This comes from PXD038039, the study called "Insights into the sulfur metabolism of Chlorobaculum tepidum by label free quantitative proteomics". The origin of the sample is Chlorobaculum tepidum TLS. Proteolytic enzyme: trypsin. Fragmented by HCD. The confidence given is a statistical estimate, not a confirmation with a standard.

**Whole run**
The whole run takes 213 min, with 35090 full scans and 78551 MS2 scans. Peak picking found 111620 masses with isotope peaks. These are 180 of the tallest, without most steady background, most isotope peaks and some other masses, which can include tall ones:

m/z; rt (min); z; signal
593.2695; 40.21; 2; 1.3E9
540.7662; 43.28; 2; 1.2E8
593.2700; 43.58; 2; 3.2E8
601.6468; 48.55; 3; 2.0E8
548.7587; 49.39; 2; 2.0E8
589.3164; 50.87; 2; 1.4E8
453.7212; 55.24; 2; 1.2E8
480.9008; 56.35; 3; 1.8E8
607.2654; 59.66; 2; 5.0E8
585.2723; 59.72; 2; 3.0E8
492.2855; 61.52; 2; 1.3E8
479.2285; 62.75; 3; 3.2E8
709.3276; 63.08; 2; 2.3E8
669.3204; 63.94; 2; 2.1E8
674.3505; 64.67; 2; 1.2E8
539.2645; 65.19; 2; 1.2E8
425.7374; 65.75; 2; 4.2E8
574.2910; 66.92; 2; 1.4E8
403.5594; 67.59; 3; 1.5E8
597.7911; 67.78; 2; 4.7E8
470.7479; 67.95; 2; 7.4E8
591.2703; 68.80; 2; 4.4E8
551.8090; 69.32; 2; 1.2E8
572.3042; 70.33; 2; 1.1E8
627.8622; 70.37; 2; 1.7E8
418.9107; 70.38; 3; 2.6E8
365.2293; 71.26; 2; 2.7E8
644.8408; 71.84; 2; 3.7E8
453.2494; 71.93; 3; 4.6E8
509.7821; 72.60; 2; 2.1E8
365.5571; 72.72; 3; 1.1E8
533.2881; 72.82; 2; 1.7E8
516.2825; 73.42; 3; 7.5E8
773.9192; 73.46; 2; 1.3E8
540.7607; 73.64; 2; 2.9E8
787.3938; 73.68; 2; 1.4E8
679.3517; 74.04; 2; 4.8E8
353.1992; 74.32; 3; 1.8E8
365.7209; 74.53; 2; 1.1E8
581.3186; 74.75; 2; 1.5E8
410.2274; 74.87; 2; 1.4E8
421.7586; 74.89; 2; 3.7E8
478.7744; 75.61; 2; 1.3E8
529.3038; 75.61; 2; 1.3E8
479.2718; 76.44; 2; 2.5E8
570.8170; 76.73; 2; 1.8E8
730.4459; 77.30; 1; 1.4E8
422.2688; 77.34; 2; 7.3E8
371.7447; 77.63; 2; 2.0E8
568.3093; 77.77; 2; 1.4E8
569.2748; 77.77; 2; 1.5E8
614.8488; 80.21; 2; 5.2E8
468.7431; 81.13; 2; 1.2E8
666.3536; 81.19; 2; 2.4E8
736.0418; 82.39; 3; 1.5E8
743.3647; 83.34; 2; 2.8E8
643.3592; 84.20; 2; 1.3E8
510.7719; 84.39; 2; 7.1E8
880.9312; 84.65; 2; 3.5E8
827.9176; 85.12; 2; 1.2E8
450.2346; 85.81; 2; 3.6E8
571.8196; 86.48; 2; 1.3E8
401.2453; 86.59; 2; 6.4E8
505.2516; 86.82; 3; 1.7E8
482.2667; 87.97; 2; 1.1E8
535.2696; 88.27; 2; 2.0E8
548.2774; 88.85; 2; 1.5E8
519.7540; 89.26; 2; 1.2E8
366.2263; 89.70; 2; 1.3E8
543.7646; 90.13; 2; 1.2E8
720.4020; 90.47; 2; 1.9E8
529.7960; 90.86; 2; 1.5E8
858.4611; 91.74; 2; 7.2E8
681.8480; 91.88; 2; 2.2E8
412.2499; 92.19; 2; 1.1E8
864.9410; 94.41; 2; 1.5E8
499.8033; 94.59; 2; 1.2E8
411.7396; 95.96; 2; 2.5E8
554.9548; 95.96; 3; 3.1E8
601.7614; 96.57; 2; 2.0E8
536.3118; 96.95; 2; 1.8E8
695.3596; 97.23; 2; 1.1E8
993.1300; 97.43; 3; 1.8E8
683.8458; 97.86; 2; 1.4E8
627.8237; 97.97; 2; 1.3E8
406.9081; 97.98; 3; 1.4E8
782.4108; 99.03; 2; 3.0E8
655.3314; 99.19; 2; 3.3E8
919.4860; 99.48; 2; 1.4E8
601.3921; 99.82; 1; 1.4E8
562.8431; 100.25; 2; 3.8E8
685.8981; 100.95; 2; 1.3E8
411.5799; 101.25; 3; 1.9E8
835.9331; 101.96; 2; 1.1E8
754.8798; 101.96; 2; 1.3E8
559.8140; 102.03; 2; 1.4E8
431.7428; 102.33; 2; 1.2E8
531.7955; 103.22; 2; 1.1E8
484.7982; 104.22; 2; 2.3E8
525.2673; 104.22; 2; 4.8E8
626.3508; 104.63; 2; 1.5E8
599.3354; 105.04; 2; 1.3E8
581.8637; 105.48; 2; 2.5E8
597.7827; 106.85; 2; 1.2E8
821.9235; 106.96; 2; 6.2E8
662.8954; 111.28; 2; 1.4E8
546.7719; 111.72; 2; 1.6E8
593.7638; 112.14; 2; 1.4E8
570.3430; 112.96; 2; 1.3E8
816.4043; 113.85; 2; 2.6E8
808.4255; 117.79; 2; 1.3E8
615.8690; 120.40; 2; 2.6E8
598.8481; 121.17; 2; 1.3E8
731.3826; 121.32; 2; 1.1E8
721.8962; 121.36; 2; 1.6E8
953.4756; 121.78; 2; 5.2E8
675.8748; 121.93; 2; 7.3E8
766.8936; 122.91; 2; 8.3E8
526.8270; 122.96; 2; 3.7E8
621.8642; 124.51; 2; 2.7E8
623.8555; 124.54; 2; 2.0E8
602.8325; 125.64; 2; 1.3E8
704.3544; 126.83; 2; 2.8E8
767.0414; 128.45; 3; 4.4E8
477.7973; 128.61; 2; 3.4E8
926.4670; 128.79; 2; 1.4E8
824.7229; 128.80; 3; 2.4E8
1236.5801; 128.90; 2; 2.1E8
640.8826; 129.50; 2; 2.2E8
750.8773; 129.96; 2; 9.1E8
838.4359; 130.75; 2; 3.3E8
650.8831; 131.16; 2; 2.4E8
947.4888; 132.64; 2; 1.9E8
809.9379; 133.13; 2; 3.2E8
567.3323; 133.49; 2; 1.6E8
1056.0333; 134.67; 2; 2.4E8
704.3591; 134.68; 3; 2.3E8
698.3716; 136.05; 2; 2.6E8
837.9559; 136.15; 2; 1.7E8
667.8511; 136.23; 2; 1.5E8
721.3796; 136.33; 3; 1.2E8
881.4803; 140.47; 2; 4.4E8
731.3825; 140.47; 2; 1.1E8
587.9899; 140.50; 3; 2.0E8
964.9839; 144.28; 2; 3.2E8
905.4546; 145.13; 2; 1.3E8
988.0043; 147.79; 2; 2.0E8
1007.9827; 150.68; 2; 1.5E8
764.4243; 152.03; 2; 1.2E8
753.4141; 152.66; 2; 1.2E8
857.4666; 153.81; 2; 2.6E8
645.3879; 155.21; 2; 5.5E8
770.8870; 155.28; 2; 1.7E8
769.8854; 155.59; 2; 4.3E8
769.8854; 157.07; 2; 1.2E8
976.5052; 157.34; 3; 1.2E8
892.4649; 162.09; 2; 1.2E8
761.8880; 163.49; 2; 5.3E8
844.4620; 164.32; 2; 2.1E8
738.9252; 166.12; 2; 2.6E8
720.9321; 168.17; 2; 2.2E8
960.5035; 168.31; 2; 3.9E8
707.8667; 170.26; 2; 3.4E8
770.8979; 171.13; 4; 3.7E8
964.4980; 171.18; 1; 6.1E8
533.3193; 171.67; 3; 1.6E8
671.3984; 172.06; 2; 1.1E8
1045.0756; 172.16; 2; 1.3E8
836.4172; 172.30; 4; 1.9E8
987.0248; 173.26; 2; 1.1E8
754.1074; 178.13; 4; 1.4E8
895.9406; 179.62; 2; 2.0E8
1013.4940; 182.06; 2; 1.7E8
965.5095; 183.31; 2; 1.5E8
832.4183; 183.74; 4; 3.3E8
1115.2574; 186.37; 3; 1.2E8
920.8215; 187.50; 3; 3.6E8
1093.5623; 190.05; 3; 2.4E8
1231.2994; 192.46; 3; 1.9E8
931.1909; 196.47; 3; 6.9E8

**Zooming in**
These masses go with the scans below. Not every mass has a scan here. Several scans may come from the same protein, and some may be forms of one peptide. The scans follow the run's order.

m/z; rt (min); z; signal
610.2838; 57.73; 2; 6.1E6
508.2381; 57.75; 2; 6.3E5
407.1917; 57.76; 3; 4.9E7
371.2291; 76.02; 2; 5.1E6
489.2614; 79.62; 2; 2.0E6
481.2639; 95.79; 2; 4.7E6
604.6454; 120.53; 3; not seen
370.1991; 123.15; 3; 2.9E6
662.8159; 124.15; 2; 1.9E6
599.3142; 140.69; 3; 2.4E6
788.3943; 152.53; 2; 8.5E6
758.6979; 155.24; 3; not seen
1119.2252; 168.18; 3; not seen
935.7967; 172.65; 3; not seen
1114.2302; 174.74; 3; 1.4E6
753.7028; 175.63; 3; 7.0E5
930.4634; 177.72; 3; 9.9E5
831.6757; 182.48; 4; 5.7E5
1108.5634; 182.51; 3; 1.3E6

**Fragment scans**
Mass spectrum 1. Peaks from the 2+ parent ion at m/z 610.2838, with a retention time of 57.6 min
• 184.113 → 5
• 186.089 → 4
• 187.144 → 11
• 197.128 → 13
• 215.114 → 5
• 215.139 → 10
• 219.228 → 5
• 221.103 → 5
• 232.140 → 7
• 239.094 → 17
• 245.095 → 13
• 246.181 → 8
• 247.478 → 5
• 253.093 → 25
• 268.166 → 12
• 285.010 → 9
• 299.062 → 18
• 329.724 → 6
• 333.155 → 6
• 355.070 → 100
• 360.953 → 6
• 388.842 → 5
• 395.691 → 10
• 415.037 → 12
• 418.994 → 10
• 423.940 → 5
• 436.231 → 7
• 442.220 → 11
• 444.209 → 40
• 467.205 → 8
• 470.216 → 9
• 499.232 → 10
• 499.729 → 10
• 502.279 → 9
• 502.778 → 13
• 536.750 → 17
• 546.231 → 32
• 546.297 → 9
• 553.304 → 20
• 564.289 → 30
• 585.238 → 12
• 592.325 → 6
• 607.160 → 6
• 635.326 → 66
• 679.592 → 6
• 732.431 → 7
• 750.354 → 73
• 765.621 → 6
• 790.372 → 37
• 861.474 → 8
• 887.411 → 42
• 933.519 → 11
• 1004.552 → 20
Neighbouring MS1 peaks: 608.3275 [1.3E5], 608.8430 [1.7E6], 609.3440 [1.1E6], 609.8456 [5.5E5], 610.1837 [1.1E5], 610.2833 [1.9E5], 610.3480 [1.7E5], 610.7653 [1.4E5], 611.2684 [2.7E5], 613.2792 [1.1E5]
Candidate: FGQHDAGAGFGR
Reliability: secure, 99%
Lower-ranked matches: -
Source protein: Ferrous iron transporter FeoA-like domain-containing protein (CT1744, Q8KBP1)
Fragment matches:
y8 750.354
y7 635.326
y9 887.411
y9++ 444.209
y6 564.289
y11++ 536.750
b5 585.238
a4 442.220
y10-NH3++ 499.729
y10-H2O++ 499.232
b4 470.216
y2 232.140
y4 436.231
b3 333.155
y2-NH3 215.114
int. GAG 186.089

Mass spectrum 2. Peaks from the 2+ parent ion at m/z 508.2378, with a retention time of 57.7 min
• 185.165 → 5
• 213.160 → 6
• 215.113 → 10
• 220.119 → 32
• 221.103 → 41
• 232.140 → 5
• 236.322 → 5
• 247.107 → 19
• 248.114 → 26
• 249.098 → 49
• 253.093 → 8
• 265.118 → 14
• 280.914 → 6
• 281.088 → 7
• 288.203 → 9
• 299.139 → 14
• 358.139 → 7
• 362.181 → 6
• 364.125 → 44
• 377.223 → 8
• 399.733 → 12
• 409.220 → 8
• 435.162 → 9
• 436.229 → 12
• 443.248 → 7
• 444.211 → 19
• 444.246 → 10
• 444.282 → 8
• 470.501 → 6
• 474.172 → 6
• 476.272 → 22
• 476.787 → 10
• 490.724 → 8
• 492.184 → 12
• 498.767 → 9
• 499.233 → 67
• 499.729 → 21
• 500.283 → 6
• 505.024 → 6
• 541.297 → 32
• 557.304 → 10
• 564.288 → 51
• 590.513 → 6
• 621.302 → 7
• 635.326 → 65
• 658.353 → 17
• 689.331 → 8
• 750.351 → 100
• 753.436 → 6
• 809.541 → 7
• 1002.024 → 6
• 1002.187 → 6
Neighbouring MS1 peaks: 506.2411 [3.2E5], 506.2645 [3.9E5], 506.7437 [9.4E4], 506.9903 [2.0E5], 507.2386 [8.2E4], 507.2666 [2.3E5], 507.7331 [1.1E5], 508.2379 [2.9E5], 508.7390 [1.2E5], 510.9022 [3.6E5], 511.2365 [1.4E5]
Relative to scan 1, the neutral mass is about 204.09 Da lighter. The two peak together, so the shorter may have broken off the longer in the ion source. Shared peaks include scan 1's y2, y4, y6, y7, y8 and y9++.
Candidate: QHDAGAGFGR
Reliability: secure, 99%
Lower-ranked matches: -
Source protein: Ferrous iron transporter FeoA-like domain-containing protein (CT1744, Q8KBP1)
Fragment matches:
y8 750.351
precursor-H2O++ 499.233
y7 635.326
y6 564.288
b2-NH3 249.098
b3-NH3 364.125
b2-H2O 248.114
precursor-NH3++ 499.729
y9++ 444.211
b5-NH3 492.184
y4 436.229
y2-NH3 215.113
b4-NH3 435.162
int. HD 253.093
y3-NH3 362.181
y2 232.140

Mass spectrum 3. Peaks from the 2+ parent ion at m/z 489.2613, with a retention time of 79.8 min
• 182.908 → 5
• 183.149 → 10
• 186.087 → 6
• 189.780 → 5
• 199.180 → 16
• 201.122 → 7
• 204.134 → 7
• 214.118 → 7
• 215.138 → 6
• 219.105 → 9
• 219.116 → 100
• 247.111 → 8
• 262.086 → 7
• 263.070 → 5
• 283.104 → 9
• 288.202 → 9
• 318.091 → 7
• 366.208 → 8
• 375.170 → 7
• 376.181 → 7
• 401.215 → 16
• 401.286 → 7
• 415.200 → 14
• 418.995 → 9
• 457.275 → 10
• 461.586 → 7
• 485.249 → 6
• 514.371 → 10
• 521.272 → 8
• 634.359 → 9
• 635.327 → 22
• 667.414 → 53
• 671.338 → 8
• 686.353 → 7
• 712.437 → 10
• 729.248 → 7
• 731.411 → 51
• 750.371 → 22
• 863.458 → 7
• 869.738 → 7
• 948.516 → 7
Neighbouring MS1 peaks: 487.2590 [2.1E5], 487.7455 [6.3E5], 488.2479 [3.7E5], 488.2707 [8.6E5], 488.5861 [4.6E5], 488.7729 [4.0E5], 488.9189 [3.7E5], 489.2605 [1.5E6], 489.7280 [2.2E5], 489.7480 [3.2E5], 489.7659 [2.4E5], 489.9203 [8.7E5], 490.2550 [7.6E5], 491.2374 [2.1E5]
Candidate: M(ox)VPLGM(ox)LGK
Reliability: secure, 99%
Lower-ranked matches: -
Source protein: Ferrous iron transporter FeoA-like domain-containing protein (CT1744, Q8KBP1)
Fragment matches:
a2 219.116
y7-CH4SO 667.414
y7 731.411
int. PLGM(ox) 415.200
y5-CH4SO 457.275
y6 634.359
b2 247.111
y7++ 366.208
y5 521.272
int. GM(ox)LG 375.170
y2 204.134

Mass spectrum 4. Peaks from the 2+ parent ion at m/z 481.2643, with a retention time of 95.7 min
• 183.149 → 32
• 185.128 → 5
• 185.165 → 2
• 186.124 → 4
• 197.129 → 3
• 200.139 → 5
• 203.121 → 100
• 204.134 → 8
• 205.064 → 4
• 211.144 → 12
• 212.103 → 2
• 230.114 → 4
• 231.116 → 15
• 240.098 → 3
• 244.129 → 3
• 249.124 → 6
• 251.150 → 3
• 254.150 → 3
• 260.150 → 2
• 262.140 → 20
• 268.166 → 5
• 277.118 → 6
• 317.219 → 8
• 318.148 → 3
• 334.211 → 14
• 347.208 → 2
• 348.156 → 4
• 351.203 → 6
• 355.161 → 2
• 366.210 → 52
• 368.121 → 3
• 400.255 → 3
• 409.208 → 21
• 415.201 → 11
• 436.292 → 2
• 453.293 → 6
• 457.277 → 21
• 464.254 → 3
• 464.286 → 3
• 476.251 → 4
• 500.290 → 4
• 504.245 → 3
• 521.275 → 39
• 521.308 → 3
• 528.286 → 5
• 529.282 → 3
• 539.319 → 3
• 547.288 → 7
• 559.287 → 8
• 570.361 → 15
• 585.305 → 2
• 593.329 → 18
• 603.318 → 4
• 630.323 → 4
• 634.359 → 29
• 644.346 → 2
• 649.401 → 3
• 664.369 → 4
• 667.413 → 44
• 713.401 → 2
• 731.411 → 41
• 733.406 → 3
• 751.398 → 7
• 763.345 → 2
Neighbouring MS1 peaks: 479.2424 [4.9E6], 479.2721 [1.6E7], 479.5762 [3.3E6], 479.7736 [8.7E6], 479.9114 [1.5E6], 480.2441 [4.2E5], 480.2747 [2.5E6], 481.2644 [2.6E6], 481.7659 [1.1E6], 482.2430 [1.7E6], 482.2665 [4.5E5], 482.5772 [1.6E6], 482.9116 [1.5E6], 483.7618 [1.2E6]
Relative to scan 3, the neutral mass is about 15.99 Da lighter. Shared peaks include scan 3's y2, y5, y6, y7 and y7++. Moved by the same mass: scan 3's b2 to 231.116.
Candidate: MVPLGM(ox)LGK
Reliability: secure, 99%
Lower-ranked matches: -
Source protein: Ferrous iron transporter FeoA-like domain-containing protein (CT1744, Q8KBP1)
Fragment matches:
a2 203.121
y7++ 366.210
y7-CH4SO 667.413
y7 731.411
y5 521.275
int. PL-CO 183.149
y6 634.359
y5-CH4SO 457.277
y6-CH4SO 570.361
b2 231.116
y7-CH4SO++ 334.211
int. PL 211.144
int. PLGM(ox) 415.201
y3 317.219
y2 204.134
int. PLG 268.166
int. PLGM(ox)L 528.286
int. GM(ox) 205.064
y2-H2O 186.124
int. LGM(ox) 318.148
y4-CH4SO 400.255
y5-NH3 504.245
int. VP 197.129
y4 464.254
int. PLGM(ox)LG 585.305
Probable co-eluting peptide: AKFEAM(ox)SAALFDK (3+), giving b2 200.139, y2 262.140, b3 347.208, y3 409.208, b4 476.251, b5 547.288, y5 593.329, y6 664.369, y7 751.398

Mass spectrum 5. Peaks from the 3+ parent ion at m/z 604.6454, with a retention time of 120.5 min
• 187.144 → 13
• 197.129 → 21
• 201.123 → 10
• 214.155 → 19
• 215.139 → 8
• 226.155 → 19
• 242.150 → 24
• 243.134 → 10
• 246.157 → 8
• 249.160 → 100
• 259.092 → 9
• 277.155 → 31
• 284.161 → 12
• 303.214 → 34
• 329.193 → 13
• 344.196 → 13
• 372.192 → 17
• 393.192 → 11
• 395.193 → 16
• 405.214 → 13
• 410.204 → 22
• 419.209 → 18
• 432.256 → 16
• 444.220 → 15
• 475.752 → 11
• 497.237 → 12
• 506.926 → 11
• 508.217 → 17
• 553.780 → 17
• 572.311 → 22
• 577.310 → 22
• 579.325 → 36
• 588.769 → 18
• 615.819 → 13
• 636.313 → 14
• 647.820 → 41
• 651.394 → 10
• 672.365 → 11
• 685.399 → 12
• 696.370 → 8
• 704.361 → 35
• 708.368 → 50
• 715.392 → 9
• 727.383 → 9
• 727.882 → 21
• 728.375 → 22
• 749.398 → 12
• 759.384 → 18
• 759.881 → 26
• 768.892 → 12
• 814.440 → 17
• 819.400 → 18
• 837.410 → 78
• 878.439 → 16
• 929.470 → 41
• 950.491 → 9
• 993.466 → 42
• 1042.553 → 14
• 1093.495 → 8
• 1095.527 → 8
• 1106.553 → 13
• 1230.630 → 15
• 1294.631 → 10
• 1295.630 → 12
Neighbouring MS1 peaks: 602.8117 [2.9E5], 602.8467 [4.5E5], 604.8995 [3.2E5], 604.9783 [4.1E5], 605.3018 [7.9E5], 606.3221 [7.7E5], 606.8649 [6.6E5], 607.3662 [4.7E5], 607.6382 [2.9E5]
Candidate: YLQLSTIDELKDM(ox)AR
Reliability: secure, 99%
Lower-ranked matches: -
Source protein: Transketolase, N-terminal subunit (CT0963, Q8KDT1)
Fragment matches:
a2 249.160
y8 993.466
y8-CH4SO 929.470
y11++ 647.820
y12++ 704.361
b2 277.155
y13-NH3++ 759.881
y5-CH4SO 572.311
y13-H2O++ 759.384
y4 508.217
y9++ 553.780
y7-CH4SO 814.440
y7 878.439
y11-CH4SO 1230.630
y4-CH4SO 444.220
y5 636.313
y9-CH4SO 1042.553
b3 405.214
y9 1106.553
y11-CH4SO++ 615.819
y3-CH4SO 329.193
y11 isotope 1295.630
y6 749.398
y8++ 497.237
y6-CH4SO 685.399
y12-CH4SO++ 672.365
y3 393.192
y11 1294.631
y2 246.157

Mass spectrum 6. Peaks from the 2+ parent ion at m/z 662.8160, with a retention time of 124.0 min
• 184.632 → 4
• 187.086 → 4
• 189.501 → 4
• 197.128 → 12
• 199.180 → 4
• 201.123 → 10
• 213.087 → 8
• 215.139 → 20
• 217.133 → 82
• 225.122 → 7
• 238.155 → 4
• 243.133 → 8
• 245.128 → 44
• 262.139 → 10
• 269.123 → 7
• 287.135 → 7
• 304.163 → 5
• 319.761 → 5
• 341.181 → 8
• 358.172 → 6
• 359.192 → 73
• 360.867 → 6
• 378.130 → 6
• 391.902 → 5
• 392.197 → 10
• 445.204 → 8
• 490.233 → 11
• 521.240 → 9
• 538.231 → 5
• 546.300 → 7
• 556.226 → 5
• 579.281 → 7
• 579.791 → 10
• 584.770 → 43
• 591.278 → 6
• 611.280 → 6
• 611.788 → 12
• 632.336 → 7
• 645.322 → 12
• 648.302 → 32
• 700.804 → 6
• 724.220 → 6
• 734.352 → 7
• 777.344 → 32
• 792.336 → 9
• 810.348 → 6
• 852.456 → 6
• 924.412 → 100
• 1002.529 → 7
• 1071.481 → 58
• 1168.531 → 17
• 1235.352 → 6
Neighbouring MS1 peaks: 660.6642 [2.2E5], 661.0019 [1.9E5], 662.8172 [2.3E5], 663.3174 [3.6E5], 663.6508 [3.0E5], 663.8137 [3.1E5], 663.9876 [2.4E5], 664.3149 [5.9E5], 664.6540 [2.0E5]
Candidate: GVPFFEGTMPDK
Reliability: secure, 99%
Lower-ranked matches: -
Source protein: Transketolase, N-terminal subunit (CT0963, Q8KDT1)
Fragment matches:
y8 924.412
int. PF-CO 217.133
y3 359.192
y9 1071.481
int. PF 245.128
y10++ 584.770
y7 777.344
y6 648.302
y10 1168.531
int. VP 197.128
y4 490.233
int. PFF 392.197
y2 262.139
int. PFFE 521.240
y3-H2O 341.181
int. PD 213.087
b7 734.352
y5 591.278

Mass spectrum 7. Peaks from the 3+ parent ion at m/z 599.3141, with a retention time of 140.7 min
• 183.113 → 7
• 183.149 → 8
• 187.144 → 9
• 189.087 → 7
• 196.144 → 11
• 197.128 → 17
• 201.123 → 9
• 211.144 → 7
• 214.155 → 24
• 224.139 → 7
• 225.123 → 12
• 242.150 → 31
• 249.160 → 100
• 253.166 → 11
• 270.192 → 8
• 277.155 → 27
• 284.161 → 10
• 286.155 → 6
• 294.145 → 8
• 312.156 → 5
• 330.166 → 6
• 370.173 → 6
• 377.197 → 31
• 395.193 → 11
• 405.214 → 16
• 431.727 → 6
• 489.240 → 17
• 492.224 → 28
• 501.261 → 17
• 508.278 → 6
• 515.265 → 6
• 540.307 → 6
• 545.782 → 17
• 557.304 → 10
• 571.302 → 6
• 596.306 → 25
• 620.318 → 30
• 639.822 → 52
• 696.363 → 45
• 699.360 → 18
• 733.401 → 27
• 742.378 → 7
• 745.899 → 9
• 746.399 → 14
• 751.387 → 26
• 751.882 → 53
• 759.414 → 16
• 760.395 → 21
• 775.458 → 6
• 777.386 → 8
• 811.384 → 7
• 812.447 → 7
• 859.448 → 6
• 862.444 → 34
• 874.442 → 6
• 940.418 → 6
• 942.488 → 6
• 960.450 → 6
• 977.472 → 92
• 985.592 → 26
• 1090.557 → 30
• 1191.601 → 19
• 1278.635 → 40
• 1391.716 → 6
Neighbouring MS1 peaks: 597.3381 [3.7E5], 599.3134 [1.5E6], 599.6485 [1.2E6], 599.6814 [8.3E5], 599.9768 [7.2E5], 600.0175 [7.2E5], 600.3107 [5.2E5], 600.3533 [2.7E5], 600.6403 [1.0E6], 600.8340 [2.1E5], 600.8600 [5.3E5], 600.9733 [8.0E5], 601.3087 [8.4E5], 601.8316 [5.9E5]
Against scan 5, this peptide measures about 15.99 Da lighter. The peaks in common include that scan's b2 and b3. Moved by the same mass: scan 5's y3 to 377.197, y4 to 492.224, y5 to 620.318, y6 to 733.401, y7 to 862.444.
Candidate: YLQLSTIDELKDMAR
Reliability: secure, 99%
Lower-ranked matches: -
Source protein: Transketolase, N-terminal subunit (CT0963, Q8KDT1)
Fragment matches:
a2 249.160
y8 977.472
y13-NH3++ 751.882
y11++ 639.822
y12++ 696.363
y11 1278.635
y7 862.444
int. LQ 242.150
y3 377.197
y9 1090.557
y5 620.318
y4 492.224
b2 277.155
y6 733.401
y13-H2O++ 751.387
y10++ 596.306
int. LQ-CO 214.155
y13++ 760.395
y10 1191.601
y9++ 545.782
y8++ 489.240
b3 405.214
int. LS 201.123
int. ST 189.087
int. LS-H2O 183.113
y12 1391.716
y7++ 431.727
int. TID 330.166
y8-NH3 960.450
int. TID-H2O 312.156
Probable co-eluting peptide: LRPGM(ox)QIPLSELVTVK (3+), giving b2 270.192, b5 571.302, b6 699.360, y7 775.458, b7 812.447, y9 985.592

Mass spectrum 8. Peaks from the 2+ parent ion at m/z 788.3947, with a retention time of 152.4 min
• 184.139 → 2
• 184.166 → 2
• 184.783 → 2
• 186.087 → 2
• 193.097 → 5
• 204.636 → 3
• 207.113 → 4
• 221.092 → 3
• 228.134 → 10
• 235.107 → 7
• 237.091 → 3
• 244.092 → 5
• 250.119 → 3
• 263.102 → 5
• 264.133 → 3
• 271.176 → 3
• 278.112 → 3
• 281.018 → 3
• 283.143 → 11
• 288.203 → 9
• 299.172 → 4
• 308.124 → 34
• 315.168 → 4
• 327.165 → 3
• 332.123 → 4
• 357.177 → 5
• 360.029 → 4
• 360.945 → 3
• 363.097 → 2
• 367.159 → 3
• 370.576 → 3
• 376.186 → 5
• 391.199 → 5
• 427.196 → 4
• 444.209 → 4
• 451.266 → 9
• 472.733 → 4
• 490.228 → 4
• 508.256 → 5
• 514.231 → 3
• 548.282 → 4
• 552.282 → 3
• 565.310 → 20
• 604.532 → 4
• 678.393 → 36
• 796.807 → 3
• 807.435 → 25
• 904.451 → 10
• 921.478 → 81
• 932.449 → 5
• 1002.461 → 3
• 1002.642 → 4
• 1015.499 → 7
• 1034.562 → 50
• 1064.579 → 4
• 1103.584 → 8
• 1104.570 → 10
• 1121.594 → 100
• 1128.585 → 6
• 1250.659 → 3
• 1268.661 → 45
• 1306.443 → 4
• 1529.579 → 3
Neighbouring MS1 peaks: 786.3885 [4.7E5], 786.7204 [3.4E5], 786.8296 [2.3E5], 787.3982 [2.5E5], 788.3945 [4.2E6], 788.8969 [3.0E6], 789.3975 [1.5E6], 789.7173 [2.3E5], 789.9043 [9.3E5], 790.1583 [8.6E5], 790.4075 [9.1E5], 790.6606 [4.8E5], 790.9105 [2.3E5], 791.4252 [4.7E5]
Candidate: SGYFSLNELNYLR
Reliability: secure, 99%
Lower-ranked matches: -
Source protein: Transketolase, N-terminal subunit (CT0963, Q8KDT1)
Fragment matches:
y9 1121.594
y7 921.478
y8 1034.562
y10 1268.661
y5 678.393
b3 308.124
y6 807.435
y4 565.310
int. LN 228.134
y9-NH3 1104.570
y7-NH3 904.451
y3 451.266
y2 288.203
y9-H2O 1103.584
int. FS 235.107
int. NE 244.092
int. GY-CO 193.097
int. LNY 391.199
int. LNE 357.177
int. SLNE 444.209
int. SLN 315.168
y4-NH3 548.282
int. FS-CO 207.113
int. NY 278.112
y10-H2O 1250.659
int. NY-CO 250.119
y2-NH3 271.176
int. GY 221.092

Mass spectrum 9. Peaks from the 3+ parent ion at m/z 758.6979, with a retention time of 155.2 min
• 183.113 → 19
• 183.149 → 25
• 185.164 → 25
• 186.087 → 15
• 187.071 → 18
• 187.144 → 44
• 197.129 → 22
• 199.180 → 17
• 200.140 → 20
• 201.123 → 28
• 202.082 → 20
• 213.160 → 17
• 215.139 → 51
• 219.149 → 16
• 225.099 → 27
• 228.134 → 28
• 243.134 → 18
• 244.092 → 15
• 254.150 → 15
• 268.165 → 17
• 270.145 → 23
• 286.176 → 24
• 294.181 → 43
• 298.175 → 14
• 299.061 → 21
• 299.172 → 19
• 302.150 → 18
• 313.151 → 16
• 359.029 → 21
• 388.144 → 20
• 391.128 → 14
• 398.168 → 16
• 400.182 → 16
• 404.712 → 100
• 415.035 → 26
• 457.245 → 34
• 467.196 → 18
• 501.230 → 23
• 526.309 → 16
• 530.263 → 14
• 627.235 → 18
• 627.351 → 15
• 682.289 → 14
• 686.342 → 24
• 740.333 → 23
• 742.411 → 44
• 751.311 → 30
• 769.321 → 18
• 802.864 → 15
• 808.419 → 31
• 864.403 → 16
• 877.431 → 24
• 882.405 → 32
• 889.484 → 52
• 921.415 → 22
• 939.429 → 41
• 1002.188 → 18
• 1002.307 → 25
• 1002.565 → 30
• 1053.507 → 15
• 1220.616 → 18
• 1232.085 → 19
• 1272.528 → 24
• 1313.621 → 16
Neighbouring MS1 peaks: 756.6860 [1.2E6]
Candidate: ANSGHTGGSLGM(ox)ADIFTALYFK
Reliability: secure, 99%
Lower-ranked matches: -
Source protein: Transketolase, N-terminal subunit (CT0963, Q8KDT1)
Fragment matches:
y7 889.484
y6 742.411
y2 294.181
b11 939.429
y3 457.245
b10 882.405
b9-H2O 751.311
y8 1002.565
b5-H2O++ 225.099
int. TAL 286.176
b14 1272.528
b11-H2O 921.415
int. GGS 202.082
b9 769.321
b5 467.196
int. TAL-H2O 268.165
b10-H2O 864.403
b2 186.087
int. GM(ox)AD 391.128
b8 682.289

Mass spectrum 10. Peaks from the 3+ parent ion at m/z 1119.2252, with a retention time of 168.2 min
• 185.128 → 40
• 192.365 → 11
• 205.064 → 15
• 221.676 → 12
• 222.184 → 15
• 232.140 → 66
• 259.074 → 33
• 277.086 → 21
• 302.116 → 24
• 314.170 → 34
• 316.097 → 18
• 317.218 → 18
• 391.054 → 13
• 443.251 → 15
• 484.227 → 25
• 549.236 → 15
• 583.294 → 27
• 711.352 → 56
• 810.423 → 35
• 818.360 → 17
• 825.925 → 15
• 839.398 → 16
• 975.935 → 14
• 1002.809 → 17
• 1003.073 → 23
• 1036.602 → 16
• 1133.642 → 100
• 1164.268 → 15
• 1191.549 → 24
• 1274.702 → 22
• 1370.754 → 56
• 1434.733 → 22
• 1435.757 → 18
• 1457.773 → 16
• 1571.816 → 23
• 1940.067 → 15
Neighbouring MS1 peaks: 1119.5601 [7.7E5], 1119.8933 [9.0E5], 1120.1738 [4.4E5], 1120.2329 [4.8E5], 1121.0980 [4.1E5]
Candidate: LAEM(ox)GFSVGQTIEVIENSPGM(ox)PLLVQVHDGR
Reliability: probable, 90%
Lower-ranked matches: -
Source protein: Ferrous iron transporter FeoA-like domain-containing protein (CT1744, Q8KBP1)
Fragment matches:
y10 1133.642
y2 232.140
y13-CH4SO 1370.754
y6 711.352
b2 185.128
y7 810.423
b3 314.170
int. EM(ox)-H2O 259.074
y5 583.294
y4 484.227
int. PGM(ox) 302.116
int. EM(ox) 277.086
int. TIEV 443.251
int. M(ox)G 205.064

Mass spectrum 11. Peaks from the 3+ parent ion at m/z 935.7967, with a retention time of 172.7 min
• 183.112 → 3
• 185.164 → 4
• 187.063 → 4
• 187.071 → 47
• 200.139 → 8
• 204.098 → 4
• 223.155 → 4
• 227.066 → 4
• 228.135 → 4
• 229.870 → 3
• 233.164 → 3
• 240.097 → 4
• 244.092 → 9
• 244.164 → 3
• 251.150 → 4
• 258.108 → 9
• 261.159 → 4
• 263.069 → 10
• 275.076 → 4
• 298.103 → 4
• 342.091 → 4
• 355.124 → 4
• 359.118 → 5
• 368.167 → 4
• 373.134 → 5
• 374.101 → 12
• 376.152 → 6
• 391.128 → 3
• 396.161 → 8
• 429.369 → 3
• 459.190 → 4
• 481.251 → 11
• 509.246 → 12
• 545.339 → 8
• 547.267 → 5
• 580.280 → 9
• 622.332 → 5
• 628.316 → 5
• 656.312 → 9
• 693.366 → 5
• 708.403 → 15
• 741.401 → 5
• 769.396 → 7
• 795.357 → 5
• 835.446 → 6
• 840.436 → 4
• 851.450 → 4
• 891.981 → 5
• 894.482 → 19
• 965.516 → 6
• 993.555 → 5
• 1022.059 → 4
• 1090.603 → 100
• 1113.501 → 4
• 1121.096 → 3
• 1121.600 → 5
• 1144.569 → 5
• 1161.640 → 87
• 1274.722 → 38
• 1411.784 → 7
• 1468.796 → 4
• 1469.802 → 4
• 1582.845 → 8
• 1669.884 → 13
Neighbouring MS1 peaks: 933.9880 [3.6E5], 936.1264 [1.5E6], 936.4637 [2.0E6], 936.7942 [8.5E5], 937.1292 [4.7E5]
Candidate: GEADQDM(ox)LFLSNGHIAPVWYSVLAR
Reliability: secure, 99%
Lower-ranked matches: -
Source protein: Transketolase, N-terminal subunit (CT0963, Q8KDT1)
Fragment matches:
y9 1090.603
y10 1161.640
b2 187.071
y11 1274.722
y7 894.482
y6 708.403
y15 1669.884
int. DM(ox) 263.069
int. DQ 244.092
b3 258.108
y5 545.339
y14 1582.845
int. SNGH 396.161
y12 1411.784
y15++ 835.446
y17++ 965.516
int. DM(ox)L 376.152
y8 993.555
y20-NH3++ 1144.569
y16++ 891.981
b4 373.134
int. DQD 359.118
int. HI 251.150
y13 isotope 1469.802
y13 1468.796
y18++ 1022.059
int. HI-CO 223.155
b3-H2O 240.097
b4-H2O 355.124
int. LF 261.159
int. QDM(ox) 391.128
int. LF-CO 233.164

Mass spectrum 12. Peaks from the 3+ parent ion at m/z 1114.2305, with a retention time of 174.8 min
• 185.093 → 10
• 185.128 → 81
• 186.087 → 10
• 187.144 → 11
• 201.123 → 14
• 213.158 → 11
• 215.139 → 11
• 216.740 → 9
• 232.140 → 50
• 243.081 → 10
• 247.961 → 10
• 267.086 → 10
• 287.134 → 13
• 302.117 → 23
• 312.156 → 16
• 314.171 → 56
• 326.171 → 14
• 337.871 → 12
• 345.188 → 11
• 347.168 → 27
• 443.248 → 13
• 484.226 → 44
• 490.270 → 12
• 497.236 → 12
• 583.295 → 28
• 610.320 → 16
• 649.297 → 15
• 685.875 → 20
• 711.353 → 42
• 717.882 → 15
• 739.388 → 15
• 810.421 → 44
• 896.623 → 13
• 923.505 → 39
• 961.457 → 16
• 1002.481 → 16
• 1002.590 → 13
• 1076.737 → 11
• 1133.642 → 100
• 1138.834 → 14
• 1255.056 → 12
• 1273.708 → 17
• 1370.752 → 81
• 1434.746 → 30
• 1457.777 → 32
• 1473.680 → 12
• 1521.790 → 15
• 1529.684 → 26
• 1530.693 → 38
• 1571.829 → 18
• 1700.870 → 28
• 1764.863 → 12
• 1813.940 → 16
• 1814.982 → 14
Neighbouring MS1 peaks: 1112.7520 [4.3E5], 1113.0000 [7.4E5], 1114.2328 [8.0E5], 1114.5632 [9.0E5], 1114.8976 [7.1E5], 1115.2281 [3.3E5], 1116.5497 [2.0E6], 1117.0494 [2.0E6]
Candidate: LAEMGFSVGQTIEVIENSPGM(ox)PLLVQVHDGR as its M+1 isotope
Reliability: favoured, 75%
Lower-ranked matches: LAEMGFSVGQTIEVIENSP(ox)GMPLLVQVHDGR as its M+1 isotope [outside chance, 15%]
Source protein: Ferrous iron transporter FeoA-like domain-containing protein (CT1744, Q8KBP1)
Fragment matches, taking the likeliest candidate:
y10 1133.642
b2 185.128
y13-CH4SO 1370.752
b3 314.171
y2 232.140
y7 810.421
y4 484.226
y6 711.353
y8 923.505
y14-CH4SO 1457.777
y13 1434.746
y16-CH4SO 1700.870
y5 583.295
y3 347.168
int. PGM(ox) 302.117
y15-CH4SO 1571.829
y12-CH4SO 1273.708
y13++ 717.882
y14 1521.790
b6 649.297
int. TIEV 443.248
int. GQT 287.134
y16 1764.863
int. TI 215.139
int. TI-CO 187.144
int. VI 213.158
int. GQ 186.087
int. SP 185.093

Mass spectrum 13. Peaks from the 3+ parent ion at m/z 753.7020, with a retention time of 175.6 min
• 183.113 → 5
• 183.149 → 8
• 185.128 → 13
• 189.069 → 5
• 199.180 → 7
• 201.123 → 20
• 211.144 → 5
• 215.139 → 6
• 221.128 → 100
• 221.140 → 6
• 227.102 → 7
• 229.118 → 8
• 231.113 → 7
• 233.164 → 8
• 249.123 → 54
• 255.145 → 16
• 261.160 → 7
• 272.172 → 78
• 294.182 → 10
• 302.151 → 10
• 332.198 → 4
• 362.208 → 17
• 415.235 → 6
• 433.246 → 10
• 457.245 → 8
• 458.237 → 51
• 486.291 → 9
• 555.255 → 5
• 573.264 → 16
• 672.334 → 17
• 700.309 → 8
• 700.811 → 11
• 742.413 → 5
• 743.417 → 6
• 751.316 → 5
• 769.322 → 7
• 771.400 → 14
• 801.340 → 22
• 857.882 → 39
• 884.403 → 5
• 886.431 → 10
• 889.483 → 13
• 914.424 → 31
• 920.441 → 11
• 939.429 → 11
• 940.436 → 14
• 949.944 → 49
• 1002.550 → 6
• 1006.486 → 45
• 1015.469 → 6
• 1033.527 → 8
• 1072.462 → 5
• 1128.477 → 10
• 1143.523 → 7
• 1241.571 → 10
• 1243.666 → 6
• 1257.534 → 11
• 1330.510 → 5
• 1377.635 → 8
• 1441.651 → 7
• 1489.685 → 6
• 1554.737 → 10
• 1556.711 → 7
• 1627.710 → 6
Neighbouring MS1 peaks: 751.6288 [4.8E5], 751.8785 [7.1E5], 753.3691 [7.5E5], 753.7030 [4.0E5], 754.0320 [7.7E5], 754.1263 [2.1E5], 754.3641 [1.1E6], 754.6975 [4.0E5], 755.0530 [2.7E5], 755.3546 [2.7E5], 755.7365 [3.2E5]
Candidate: ANSGHTGGSLGMADIFTALYFK as its M+1 isotope
Reliability: probable, 90%
Lower-ranked matches: -
Source protein: Transketolase, N-terminal subunit (CT0963, Q8KDT1)
Fragment matches:
b11 isotope 940.436
y7 889.483
b11 939.429
y2 294.182
y3 457.245
b9 769.322
y6 isotope 743.417
b9-H2O 751.316
y6 742.413

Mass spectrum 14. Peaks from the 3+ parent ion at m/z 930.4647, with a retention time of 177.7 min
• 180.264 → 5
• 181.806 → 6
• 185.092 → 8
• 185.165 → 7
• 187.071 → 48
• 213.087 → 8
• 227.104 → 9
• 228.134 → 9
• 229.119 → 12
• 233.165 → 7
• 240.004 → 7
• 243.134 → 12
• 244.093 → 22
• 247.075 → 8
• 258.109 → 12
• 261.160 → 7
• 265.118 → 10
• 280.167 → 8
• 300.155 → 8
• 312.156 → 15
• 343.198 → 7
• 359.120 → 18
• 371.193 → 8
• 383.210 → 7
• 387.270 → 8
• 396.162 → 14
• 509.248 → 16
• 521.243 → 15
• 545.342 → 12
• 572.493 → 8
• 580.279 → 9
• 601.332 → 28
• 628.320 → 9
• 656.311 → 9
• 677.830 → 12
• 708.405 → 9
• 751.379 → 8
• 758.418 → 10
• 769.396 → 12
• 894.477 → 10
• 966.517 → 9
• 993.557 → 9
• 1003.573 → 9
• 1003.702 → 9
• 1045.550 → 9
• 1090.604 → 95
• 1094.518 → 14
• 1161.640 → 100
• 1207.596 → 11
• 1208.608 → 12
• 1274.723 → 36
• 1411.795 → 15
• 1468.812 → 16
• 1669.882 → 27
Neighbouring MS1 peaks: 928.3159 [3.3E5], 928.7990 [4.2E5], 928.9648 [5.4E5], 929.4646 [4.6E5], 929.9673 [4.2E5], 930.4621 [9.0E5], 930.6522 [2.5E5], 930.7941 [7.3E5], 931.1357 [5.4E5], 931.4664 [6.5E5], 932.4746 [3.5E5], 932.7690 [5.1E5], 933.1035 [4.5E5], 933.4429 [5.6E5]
Against scan 11, the neutral mass is about 16.00 Da lighter. The peaks in common include scan 11's y7, y8, y9, y10, y11, y12, y13 and y15.
Candidate: GEADQDMLFLSNGHIAPVWYSVLAR
Reliability: secure, 99%
Lower-ranked matches: -
Source protein: Transketolase, N-terminal subunit (CT0963, Q8KDT1)
Fragment matches:
y10 1161.640
y9 1090.604
b2 187.071
y11 1274.723
y15 1669.882
int. DQ 244.093
int. DQD 359.120
y13 1468.812
y12 1411.795
int. SNGH 396.162
y5 545.342
b3 258.109
y7 894.477
y8 993.557
y6 708.405
int. DM 247.075
int. LF-CO 233.165
int. LF 261.160
int. PVW 383.210

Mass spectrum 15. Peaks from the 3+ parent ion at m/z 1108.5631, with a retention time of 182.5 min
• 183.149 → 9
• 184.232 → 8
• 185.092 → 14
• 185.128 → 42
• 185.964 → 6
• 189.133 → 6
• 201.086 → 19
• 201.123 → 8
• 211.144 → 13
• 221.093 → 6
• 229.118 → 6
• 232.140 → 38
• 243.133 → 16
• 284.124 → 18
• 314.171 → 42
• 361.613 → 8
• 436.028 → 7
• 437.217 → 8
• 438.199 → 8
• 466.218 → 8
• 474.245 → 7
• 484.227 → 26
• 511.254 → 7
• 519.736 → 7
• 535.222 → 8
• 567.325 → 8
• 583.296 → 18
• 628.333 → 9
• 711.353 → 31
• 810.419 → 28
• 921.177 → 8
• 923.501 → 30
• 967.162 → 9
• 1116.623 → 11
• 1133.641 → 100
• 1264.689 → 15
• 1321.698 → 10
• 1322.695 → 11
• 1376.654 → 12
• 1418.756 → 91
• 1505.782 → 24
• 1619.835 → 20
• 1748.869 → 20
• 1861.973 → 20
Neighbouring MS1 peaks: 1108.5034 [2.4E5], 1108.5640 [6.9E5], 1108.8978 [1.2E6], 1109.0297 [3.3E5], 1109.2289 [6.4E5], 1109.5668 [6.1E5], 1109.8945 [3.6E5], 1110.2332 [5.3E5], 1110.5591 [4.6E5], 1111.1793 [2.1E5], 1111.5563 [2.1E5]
Against scan 10, the neutral mass is about 31.99 Da lighter. The peaks in common include scan 10's b2, b3, y2, y4, y5, y6, y7 and y10.
Candidate: LAEMGFSVGQTIEVIENSPGMPLLVQVHDGR
Reliability: secure, 99%
Lower-ranked matches: -
Source protein: Ferrous iron transporter FeoA-like domain-containing protein (CT1744, Q8KBP1)
Fragment matches:
y10 1133.641
y13 1418.756
b3 314.171
b2 185.128
y2 232.140
y6 711.353
y8 923.501
y7 810.419
y4 484.227
y14 1505.782
y16 1748.869
y17 1861.973
y15 1619.835
int. AE 201.086
y5 583.296
int. IE 243.133
y11 1264.689
int. SP 185.092
int. PL 211.144
y10-NH3 1116.623
y12 isotope 1322.695
y12 1321.698
int. PL-CO 183.149
y10++ 567.325
int. EV-CO 201.123
y4-H2O 466.218
int. EV 229.118

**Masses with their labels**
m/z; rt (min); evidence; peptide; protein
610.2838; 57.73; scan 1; FGQHDAGAGFGR; Ferrous iron transporter FeoA-like domain-containing protein (Q8KBP1)
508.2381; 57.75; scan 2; QHDAGAGFGR; Ferrous iron transporter FeoA-like domain-containing protein (Q8KBP1)
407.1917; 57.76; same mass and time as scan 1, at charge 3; FGQHDAGAGFGR; Ferrous iron transporter FeoA-like domain-containing protein (Q8KBP1)
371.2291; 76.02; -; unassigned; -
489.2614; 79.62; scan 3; M(ox)VPLGM(ox)LGK; Ferrous iron transporter FeoA-like domain-containing protein (Q8KBP1)
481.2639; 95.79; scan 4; MVPLGM(ox)LGK; Ferrous iron transporter FeoA-like domain-containing protein (Q8KBP1)
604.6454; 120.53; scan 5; YLQLSTIDELKDM(ox)AR; Transketolase, N-terminal subunit (Q8KDT1)
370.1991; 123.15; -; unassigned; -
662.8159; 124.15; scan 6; GVPFFEGTMPDK; Transketolase, N-terminal subunit (Q8KDT1)
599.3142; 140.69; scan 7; YLQLSTIDELKDMAR; Transketolase, N-terminal subunit (Q8KDT1)
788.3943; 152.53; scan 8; SGYFSLNELNYLR; Transketolase, N-terminal subunit (Q8KDT1)
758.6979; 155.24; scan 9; ANSGHTGGSLGM(ox)ADIFTALYFK; Transketolase, N-terminal subunit (Q8KDT1)
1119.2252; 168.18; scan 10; LAEM(ox)GFSVGQTIEVIENSPGM(ox)PLLVQVHDGR; Ferrous iron transporter FeoA-like domain-containing protein (Q8KBP1)
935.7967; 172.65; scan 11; GEADQDM(ox)LFLSNGHIAPVWYSVLAR; Transketolase, N-terminal subunit (Q8KDT1)
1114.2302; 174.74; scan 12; LAEMGFSVGQTIEVIENSPGM(ox)PLLVQVHDGR as its M+1 isotope (site uncertain); Ferrous iron transporter FeoA-like domain-containing protein (Q8KBP1)
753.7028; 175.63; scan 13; ANSGHTGGSLGMADIFTALYFK as its M+1 isotope; Transketolase, N-terminal subunit (Q8KDT1)
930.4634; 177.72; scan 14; GEADQDMLFLSNGHIAPVWYSVLAR; Transketolase, N-terminal subunit (Q8KDT1)
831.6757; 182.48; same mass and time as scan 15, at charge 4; LAEMGFSVGQTIEVIENSPGMPLLVQVHDGR; Ferrous iron transporter FeoA-like domain-containing protein (Q8KBP1)
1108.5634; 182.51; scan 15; LAEMGFSVGQTIEVIENSPGMPLLVQVHDGR; Ferrous iron transporter FeoA-like domain-containing protein (Q8KBP1)

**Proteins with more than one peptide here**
- Scans 1, 2, 3, 4, 10, 12 and 15: 4 peptides of Ferrous iron transporter FeoA-like domain-containing protein (CT1744, Q8KBP1). These scans cover residues 1-9, 20-31 and 45-75 of its 93 residues.
- Scans 5, 6, 7, 8, 9, 11, 13 and 14: 5 peptides of Transketolase, N-terminal subunit (CT0963, Q8KDT1). These scans cover residues 16-30, 43-64, 75-112 and 264-275 of its 303 residues.